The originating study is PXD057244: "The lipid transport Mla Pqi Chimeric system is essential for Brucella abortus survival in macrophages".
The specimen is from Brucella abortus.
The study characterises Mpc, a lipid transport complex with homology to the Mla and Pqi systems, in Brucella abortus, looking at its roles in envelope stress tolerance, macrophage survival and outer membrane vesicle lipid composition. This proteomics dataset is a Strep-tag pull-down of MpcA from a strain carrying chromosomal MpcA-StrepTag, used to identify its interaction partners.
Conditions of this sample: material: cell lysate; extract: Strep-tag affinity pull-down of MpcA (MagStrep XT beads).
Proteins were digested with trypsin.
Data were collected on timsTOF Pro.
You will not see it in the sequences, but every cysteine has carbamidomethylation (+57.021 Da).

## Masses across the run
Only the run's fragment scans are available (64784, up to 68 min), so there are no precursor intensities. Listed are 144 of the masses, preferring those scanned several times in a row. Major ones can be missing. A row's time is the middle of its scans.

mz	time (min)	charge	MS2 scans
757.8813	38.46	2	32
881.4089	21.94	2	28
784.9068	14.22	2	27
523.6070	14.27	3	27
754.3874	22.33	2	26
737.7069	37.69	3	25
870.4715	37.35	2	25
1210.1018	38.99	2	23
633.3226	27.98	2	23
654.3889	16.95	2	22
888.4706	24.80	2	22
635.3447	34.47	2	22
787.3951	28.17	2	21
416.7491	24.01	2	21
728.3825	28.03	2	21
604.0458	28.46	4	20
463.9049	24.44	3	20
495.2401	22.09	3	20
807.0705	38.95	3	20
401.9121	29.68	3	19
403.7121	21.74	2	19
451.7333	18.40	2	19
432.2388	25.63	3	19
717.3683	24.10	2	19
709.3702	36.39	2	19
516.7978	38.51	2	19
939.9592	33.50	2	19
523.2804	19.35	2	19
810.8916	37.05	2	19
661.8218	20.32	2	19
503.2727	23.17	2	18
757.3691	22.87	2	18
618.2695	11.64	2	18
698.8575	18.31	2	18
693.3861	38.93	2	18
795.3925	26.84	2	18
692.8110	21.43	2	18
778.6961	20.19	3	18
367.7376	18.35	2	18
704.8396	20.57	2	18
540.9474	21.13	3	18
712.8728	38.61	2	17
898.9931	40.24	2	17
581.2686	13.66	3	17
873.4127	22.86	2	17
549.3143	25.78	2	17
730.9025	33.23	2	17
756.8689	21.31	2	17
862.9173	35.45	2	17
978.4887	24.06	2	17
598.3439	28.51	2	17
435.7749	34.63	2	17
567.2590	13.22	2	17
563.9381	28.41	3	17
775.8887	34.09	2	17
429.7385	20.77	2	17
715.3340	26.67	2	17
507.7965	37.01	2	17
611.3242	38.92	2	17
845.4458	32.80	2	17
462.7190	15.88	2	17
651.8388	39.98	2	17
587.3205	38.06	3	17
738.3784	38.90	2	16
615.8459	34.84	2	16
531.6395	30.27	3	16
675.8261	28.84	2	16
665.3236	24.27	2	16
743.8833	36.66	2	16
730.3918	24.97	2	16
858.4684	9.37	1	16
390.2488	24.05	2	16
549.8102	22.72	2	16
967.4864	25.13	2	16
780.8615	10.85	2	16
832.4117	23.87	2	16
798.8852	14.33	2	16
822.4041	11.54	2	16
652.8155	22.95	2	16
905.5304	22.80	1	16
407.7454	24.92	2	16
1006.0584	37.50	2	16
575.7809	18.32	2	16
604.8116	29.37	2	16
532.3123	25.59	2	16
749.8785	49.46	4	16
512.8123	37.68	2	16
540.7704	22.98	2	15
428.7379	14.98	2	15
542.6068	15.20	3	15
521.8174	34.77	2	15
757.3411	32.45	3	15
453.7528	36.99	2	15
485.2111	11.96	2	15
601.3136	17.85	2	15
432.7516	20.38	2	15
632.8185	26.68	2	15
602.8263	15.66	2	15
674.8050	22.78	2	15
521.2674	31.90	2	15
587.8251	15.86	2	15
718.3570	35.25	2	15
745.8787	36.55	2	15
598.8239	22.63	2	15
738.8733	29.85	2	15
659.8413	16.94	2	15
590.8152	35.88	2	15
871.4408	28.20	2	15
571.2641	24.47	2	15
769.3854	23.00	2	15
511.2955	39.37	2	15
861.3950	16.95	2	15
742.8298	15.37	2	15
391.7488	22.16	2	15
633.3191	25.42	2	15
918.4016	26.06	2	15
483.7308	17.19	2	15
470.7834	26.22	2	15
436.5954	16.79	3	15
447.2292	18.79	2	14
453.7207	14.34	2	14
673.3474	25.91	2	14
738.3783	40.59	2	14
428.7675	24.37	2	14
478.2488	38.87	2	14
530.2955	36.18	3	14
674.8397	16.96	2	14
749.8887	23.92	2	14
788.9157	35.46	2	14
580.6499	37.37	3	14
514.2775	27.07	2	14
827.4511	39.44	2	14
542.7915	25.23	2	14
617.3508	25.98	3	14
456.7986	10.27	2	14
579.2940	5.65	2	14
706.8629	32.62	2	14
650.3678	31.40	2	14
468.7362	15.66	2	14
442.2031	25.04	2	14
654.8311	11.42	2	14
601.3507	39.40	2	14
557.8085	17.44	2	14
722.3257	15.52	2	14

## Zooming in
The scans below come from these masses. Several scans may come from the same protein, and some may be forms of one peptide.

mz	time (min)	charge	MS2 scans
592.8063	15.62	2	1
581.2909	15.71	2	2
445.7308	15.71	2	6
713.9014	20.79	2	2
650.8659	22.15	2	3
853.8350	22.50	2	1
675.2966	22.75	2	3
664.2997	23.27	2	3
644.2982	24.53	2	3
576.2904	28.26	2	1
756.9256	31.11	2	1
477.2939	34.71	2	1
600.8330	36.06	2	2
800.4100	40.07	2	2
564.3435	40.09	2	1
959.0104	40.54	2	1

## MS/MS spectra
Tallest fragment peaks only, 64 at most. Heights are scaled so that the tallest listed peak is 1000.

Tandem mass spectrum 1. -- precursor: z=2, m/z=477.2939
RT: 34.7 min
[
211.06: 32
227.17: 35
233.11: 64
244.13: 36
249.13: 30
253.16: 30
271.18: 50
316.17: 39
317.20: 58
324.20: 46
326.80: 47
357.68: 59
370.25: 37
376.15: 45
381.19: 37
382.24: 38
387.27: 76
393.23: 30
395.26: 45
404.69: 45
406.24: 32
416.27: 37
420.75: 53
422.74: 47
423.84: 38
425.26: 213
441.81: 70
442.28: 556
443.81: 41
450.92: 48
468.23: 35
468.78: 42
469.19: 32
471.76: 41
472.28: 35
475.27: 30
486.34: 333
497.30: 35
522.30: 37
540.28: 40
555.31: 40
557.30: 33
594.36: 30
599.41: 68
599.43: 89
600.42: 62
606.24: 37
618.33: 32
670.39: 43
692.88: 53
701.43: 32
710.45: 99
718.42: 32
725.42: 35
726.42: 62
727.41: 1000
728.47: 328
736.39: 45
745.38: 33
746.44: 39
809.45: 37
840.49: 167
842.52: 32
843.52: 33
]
Labelled peaks: 442.28 y4, 557.30 y5, 670.39 y6, 727.41 y7, 840.49 y8, 420.75 y8²⁺, 227.17 b2, 271.18 y2-NH3, 540.28 y5-NH3, 468.78 prec-NH3²⁺
First choice: IIGIDPGLR
P(correct): 99%

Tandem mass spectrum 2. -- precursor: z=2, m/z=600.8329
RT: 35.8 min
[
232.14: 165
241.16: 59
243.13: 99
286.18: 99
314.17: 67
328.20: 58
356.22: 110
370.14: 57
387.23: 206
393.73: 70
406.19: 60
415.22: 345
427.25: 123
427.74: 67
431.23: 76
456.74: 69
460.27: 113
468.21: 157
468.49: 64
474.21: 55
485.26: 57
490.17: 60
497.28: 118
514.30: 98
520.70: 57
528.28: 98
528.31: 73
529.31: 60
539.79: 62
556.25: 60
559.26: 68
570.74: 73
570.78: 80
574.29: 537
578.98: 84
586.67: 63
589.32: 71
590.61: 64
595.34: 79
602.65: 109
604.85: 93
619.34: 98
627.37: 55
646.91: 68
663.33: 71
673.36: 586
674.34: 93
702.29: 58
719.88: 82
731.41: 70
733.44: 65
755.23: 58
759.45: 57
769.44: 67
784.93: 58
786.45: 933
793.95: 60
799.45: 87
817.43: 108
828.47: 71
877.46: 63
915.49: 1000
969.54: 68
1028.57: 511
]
Labelled peaks: 232.14 y2, 574.29 y5, 673.36 y6, 786.45 y7, 393.73 y7²⁺, 915.49 y8, 1028.57 y9, 286.18 b3, 415.22 b4, 528.31 b5, 627.37 b6, 969.54 b9, 328.20 y3-NH3, 243.13 internal-IE, 314.17 internal-AIE, 356.22 internal-IEL, 427.25 internal-AIEL
First choice: TAIELVDNIGR
P(correct): 99%

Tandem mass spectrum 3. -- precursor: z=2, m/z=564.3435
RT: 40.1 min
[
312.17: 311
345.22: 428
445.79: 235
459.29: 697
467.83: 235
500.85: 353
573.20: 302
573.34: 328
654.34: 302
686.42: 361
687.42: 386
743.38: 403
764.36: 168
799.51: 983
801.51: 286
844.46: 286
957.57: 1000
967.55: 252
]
Labelled peaks: 345.22 y3, 573.34 y5, 686.42 y6, 799.51 y7, 957.57 y9
First choice: AVSAIILDGIR
P(correct): 99%

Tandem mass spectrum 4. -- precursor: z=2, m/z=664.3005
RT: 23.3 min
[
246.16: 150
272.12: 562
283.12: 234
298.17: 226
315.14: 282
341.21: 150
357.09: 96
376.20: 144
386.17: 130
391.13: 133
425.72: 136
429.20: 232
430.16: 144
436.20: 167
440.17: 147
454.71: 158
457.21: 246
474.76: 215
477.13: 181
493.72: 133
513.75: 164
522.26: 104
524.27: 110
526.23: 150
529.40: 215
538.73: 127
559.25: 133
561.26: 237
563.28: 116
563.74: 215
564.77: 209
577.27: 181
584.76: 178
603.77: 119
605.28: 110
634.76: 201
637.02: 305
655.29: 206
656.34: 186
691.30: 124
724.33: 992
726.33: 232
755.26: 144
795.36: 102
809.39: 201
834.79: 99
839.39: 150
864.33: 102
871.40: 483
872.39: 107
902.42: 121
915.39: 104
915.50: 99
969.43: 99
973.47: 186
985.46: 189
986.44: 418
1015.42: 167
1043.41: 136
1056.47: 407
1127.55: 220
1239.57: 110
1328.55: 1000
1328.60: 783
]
Labelled peaks: 246.16 y2, 561.26 y5, 724.33 y6, 871.40 y7, 436.20 y7²⁺, 985.46 y8, 1056.47 y9, 272.12 b3, 457.21 b5, 429.20 y4-NH3, 440.17 b5-NH3, 655.29 prec-H2O²⁺, 386.17 internal-EAAN
First choice: AEAANFYDEAAR
P(correct): 99%

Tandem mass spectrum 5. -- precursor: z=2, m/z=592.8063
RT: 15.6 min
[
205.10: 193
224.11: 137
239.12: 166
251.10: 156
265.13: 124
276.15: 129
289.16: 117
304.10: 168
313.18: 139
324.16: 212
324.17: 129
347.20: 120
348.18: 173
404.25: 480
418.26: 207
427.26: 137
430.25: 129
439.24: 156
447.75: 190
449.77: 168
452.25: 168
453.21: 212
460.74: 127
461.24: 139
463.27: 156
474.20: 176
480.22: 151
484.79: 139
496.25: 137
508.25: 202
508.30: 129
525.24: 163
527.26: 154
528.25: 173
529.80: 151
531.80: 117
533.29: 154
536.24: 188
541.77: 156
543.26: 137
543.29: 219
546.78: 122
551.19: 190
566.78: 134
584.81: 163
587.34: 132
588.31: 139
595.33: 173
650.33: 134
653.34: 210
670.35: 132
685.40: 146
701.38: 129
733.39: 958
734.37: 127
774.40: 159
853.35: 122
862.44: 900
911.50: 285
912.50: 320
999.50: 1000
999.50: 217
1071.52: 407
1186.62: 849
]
Labelled peaks: 404.25 y4, 533.29 y5, 670.35 y6, 911.50 y8, 1071.52 y9, 527.26 y9-H2O²⁺, 912.50 y8 isotope
First choice: LCQLHEGLSK
P(correct): 90%
Looks chimeric with: SVHEPMSTGLK, 2+, precursor 593.30. Ions: 324.17 b3, 418.26 y4, 453.21 b4, 733.39 y7

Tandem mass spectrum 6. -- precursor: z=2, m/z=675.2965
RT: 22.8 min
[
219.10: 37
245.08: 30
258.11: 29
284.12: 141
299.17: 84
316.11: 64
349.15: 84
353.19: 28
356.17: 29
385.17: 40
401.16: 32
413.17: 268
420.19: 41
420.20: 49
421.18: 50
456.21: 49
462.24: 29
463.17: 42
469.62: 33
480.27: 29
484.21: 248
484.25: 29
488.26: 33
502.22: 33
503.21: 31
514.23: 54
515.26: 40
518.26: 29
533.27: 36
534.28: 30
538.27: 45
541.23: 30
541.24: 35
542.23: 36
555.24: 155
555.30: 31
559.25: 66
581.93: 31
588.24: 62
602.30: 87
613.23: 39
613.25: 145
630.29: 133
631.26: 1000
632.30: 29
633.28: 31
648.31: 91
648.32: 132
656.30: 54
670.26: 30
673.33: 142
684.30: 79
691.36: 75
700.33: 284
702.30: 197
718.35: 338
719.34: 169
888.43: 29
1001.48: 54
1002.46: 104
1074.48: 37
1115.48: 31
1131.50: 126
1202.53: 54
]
Labelled peaks: nothing assigned
First choice: unknown

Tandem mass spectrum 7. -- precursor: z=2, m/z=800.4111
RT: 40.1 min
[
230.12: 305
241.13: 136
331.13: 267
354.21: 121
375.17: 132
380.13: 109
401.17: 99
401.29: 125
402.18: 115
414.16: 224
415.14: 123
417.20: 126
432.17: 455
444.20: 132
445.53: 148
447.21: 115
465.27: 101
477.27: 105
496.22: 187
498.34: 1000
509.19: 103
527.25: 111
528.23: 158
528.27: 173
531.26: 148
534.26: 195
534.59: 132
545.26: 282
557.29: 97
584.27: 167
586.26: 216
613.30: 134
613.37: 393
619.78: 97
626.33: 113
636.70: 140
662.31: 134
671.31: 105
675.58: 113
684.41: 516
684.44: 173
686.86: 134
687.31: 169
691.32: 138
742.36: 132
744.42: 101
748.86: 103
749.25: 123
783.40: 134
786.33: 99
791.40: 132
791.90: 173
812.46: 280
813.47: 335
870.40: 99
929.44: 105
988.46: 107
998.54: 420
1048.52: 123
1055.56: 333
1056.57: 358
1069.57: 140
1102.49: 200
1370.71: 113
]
Labelled peaks: 401.29 y3, 498.34 y4, 613.37 y5, 684.41 y6, 812.46 y7, 998.54 y8, 1055.56 y9, 1370.71 y12, 230.12 b2, 432.17 b4, 545.26 b5, 1102.49 b10, 414.16 b4-H2O, 415.14 b4-NH3, 527.25 b5-H2O, 528.23 b5-NH3, 584.27 b6-H2O, 791.40 prec-H2O²⁺, 791.90 prec-NH3²⁺, 331.13 internal-QSD, 1056.57 y9 isotope
First choice: TQSDLGWQADPLLR
P(correct): 99%

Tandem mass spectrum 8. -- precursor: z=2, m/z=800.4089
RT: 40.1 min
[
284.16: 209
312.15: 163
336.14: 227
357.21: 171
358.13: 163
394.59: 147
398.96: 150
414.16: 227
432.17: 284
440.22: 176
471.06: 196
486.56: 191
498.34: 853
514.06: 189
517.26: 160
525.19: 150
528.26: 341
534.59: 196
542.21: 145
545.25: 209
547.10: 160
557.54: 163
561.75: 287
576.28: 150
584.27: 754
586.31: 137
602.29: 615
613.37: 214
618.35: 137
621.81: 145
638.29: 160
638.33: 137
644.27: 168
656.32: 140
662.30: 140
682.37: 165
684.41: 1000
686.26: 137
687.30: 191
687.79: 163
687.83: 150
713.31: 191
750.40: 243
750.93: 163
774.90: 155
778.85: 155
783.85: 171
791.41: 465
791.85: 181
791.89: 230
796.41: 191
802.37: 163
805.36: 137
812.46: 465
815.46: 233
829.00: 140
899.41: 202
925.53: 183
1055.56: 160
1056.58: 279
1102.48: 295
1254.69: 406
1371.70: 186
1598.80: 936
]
The same precursor as scan 7 and at about the same time. Shared peaks include that scan's b4, b5, b10, y4, y5, y6, y7 and y9.
Labelled peaks: 498.34 y4, 613.37 y5, 684.41 y6, 812.46 y7, 1055.56 y9, 432.17 b4, 545.25 b5, 1102.48 b10, 414.16 b4-H2O, 584.27 b6-H2O, 791.41 prec-H2O²⁺, 791.89 prec-NH3²⁺
First choice: TQSDLGWQADPLLR
P(correct): 99%

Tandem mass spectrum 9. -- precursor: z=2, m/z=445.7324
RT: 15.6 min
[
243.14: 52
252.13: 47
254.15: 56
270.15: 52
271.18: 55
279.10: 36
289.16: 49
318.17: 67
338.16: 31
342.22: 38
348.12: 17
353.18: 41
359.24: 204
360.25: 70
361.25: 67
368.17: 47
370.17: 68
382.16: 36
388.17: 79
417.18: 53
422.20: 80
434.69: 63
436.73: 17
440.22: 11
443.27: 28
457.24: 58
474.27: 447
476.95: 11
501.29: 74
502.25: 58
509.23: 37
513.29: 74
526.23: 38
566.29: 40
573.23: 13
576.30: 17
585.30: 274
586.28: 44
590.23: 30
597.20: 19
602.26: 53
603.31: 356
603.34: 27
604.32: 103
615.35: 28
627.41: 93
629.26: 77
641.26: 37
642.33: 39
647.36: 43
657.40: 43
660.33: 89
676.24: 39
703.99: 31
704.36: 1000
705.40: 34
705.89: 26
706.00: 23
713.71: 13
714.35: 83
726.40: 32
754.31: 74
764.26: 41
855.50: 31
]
Labelled peaks: nothing assigned
First choice: no peptide assigned

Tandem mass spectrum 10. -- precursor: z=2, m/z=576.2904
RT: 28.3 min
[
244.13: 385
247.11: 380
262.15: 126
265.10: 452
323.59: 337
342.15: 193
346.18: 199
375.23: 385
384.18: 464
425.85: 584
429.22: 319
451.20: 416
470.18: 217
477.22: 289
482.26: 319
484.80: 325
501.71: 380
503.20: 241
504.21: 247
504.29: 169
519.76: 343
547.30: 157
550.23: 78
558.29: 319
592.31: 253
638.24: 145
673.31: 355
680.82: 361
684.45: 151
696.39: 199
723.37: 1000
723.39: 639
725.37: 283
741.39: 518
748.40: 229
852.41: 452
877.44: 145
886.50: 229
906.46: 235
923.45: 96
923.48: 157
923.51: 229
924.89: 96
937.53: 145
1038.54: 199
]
Labelled peaks: 262.15 y2, 375.23 y3, 723.37 y6, 852.41 y7, 923.45 y8
First choice: DIAEYANISR
P(correct): 80%

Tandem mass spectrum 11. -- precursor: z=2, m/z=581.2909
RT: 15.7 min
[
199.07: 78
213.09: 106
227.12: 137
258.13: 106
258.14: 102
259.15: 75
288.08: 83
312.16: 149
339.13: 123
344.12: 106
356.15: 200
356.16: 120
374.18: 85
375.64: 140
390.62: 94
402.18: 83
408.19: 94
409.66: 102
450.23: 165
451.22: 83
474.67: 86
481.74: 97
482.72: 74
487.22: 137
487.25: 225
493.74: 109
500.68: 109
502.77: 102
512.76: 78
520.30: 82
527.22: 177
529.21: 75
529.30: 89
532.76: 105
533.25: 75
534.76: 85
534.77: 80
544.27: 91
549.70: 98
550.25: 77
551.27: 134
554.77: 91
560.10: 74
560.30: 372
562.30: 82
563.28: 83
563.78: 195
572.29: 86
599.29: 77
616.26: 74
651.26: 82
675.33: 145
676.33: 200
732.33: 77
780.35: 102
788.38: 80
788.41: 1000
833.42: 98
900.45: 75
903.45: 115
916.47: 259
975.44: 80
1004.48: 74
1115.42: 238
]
Labelled peaks: 560.30 y5, 675.33 y6, 788.41 y7, 916.47 y8, 487.25 b5, 258.14 y2-NH3, 493.74 y9-NH3²⁺, 544.27 y10-NH3²⁺, 356.16 b4-H2O, 288.08 internal-DGD
First choice: GTSQIDGDLQK
P(correct): 90%

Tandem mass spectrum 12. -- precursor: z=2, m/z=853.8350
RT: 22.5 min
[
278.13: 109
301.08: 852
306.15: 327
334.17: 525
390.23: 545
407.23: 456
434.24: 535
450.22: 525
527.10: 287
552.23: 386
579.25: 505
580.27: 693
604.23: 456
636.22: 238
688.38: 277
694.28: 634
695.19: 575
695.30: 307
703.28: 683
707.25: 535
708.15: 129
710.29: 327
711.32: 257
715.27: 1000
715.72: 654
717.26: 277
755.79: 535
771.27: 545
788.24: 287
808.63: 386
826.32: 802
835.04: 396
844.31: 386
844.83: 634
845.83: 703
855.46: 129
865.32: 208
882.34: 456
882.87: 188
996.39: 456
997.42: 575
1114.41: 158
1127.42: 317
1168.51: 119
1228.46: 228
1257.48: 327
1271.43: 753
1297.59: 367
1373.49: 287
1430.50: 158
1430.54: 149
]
Labelled peaks: nothing assigned
First choice: not identified
Some peaks fit a peptide that may have been co-isolated: YLGTCDGNMDEGSMR, 2+, precursor 853.34. Ions: 334.17 b3, 450.22 y4, 694.28 y6, 710.29 b6, 996.39 y9

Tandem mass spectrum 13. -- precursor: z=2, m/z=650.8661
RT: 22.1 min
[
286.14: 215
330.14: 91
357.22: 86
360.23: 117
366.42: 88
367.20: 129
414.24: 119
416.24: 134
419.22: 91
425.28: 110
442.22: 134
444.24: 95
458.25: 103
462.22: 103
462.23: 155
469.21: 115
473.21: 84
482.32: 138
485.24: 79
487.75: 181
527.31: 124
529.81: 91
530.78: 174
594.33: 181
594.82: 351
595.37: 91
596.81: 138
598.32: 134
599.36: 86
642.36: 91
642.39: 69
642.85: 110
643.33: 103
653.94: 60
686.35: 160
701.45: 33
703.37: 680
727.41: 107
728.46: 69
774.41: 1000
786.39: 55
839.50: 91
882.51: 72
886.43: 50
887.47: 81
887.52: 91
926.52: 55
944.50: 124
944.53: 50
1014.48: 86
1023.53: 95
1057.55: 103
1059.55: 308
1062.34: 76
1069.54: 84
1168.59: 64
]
Labelled peaks: 462.23 y4, 703.37 y6, 774.41 y7, 944.53 y9, 1059.55 y10, 594.33 y11²⁺, 357.22 b3, 414.24 b4, 839.50 b8, 686.35 y6-NH3, 642.36 prec-NH3²⁺, 286.14 internal-DGI
First choice: LKDGIAQLSAER
P(correct): 99%

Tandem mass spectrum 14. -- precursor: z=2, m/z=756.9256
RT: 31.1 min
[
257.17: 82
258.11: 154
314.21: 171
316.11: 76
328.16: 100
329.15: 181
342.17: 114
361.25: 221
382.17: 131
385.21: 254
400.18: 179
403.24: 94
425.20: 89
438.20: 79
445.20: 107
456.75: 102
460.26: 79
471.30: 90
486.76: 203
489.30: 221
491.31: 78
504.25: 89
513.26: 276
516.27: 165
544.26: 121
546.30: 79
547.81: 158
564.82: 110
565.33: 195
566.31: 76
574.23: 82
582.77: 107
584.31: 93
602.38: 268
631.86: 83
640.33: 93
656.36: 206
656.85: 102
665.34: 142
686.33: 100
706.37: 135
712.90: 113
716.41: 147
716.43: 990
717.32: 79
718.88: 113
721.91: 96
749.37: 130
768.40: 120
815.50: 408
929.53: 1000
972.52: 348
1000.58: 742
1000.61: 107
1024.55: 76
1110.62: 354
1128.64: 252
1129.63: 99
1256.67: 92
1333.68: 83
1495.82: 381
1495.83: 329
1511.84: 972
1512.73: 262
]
Labelled peaks: 361.25 y3, 489.30 y4, 602.38 y5, 716.43 y6, 815.50 y7, 929.53 y8, 1000.58 y9, 1128.64 y10, 564.82 y10²⁺, 385.21 b4, 513.26 b5, 584.31 b6, 1024.55 b10, 471.30 y4-H2O, 456.75 y8-NH3²⁺, 1110.62 y10-H2O, 656.36 y12-NH3²⁺, 712.90 y13-NH3²⁺, 258.11 internal-EQ, 328.16 internal-NVN, 329.15 internal-AEQ
First choice: ALAEQANVNIQTLK
P(correct): 99%

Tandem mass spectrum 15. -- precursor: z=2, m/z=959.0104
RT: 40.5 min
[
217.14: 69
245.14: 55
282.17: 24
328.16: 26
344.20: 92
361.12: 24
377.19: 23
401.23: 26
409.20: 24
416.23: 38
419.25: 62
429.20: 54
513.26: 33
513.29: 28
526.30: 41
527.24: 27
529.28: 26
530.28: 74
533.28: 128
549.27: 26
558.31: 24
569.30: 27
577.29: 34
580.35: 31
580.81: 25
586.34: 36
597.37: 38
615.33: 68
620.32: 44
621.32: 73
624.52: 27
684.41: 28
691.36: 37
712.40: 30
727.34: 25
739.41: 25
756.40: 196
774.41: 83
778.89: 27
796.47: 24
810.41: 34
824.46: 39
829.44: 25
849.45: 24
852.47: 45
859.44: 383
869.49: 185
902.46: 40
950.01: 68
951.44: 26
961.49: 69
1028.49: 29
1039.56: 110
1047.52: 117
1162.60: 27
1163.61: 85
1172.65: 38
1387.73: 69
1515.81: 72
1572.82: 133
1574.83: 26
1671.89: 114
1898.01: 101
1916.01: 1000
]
Labelled peaks: nothing assigned
First choice: unassigned
Some peaks fit a peptide that may have been co-isolated: IMVGQGGILSTPAASNMIR, 2+, precursor 958.51. Ions: 344.20 b3, 529.28 b5, 533.28 y4, 691.36 y6, 756.40 b8, 859.44 y8, 869.49 b9, 1387.73 y14, 1572.82 y16, 1671.89 y17

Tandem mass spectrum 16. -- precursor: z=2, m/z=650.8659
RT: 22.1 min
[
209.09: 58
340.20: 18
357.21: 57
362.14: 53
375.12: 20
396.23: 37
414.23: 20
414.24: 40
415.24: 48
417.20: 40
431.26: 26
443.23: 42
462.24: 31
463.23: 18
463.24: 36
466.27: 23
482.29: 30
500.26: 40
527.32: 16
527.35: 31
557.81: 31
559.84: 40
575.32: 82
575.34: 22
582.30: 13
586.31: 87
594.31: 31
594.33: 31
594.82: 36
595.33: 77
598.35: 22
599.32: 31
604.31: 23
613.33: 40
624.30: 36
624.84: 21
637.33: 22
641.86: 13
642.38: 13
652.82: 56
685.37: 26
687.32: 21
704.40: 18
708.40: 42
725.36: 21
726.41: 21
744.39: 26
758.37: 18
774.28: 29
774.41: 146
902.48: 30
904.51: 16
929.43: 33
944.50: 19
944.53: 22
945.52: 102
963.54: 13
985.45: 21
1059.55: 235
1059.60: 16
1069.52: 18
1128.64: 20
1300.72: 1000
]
The same precursor as scan 13 and at about the same time. Shared peaks include scan 13's b3, b4, y4, y7, y9, y10 and y11²⁺.
Labelled peaks: 462.24 y4, 575.32 y5, 774.41 y7, 944.53 y9, 1059.55 y10, 594.33 y11²⁺, 357.21 b3, 414.23 b4, 527.32 b5, 598.35 b6, 726.41 b7, 685.37 y6-H2O, 396.23 b4-H2O, 708.40 b7-H2O, 641.86 prec-H2O²⁺, 1300.72 prec
First choice: LKDGIAQLSAER
P(correct): 99%

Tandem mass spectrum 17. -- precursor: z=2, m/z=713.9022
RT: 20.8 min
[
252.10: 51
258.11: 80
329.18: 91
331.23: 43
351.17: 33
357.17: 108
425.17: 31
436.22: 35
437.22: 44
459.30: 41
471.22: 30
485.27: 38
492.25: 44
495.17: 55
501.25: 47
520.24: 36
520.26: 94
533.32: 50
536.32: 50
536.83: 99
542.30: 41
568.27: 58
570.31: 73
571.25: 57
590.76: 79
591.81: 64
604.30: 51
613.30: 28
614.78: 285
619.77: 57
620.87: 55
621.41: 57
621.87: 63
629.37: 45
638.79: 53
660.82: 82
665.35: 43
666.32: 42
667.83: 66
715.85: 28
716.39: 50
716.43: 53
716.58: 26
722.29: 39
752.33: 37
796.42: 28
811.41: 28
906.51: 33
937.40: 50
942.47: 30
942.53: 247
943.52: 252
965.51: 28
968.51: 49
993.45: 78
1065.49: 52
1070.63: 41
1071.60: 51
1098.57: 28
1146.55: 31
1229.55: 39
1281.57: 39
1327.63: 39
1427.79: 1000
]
Labelled peaks: 331.23 y3, 459.30 y4, 942.53 y9, 1070.63 y10, 620.87 y12²⁺, 258.11 b3, 357.17 b4, 485.27 b5, 968.51 b10, 329.18 a4
First choice: ADAVKPGLSEQALK
P(correct): 90%

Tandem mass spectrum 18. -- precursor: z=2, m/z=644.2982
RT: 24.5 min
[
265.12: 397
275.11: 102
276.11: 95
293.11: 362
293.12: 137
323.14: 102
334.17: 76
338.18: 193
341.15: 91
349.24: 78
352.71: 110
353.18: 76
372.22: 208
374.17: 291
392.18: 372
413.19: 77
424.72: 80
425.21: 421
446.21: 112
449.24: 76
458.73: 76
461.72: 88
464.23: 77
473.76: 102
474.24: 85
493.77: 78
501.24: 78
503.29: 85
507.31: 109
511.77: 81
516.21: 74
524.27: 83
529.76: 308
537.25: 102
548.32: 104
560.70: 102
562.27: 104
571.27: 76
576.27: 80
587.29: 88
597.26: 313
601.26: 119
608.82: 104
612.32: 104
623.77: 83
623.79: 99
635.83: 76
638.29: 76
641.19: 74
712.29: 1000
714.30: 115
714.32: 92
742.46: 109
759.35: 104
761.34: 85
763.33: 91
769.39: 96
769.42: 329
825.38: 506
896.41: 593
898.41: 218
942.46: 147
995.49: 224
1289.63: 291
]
Labelled peaks: nothing assigned
First choice: none found

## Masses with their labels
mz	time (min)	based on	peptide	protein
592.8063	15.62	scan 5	LCQLHEGLSK	ruvC
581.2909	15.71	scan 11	GTSQIDGDLQK	DUF2333 domain-containing protein (Q57BU5)
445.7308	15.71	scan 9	unlabelled	-
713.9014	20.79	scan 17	ADAVKPGLSEQALK	PolyA polymerase family protein (Q57BW5)
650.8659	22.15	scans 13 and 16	LKDGIAQLSAER	PolyA polymerase family protein (Q57BW5)
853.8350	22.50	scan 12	unlabelled	-
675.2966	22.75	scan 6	unlabelled	-
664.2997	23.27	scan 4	AEAANFYDEAAR	Transcriptional regulator, TetR family (Q57F77)
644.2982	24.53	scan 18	unlabelled	-
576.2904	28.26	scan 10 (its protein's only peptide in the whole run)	DIAEYANISR (uncertain)	Transcriptional regulator, GntR family (Q577R9), if the peptide is right (rests on one peptide)
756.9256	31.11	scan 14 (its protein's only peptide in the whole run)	ALAEQANVNIQTLK	HTH cro/C1-type domain-containing protein (Q57FB2) (rests on one peptide)
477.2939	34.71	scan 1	IIGIDPGLR	ruvC
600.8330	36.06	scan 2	TAIELVDNIGR	DUF2333 domain-containing protein (Q57BU5)
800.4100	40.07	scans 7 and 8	TQSDLGWQADPLLR	PolyA polymerase family protein (Q57BW5)
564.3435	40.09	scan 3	AVSAIILDGIR	Transcriptional regulator, TetR family (Q57F77)
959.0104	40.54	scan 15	unlabelled	-

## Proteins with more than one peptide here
- Scans 1 and 5: 2 peptides of Crossover junction endodeoxyribonuclease RuvC (ruvC, Q57BH6). These scans cover residues 7-15 and 49-58 of its 173 residues.
- Scans 2 and 11: 2 peptides of DUF2333 domain-containing protein (BruAb1_1563, Q57BU5). These scans cover residues 191-201 and 204-214 of its 398 residues.
- Scans 3 and 4: 2 peptides of Transcriptional regulator, TetR family (BruAb1_0306, Q57F77). These scans cover residues 197-219 of its 227 residues.
- Scans 7, 8, 13, 16 and 17: 3 peptides of PolyA polymerase family protein (BruAb1_1542, Q57BW5). These scans cover residues 197-208, 256-269 and 304-317 of its 423 residues.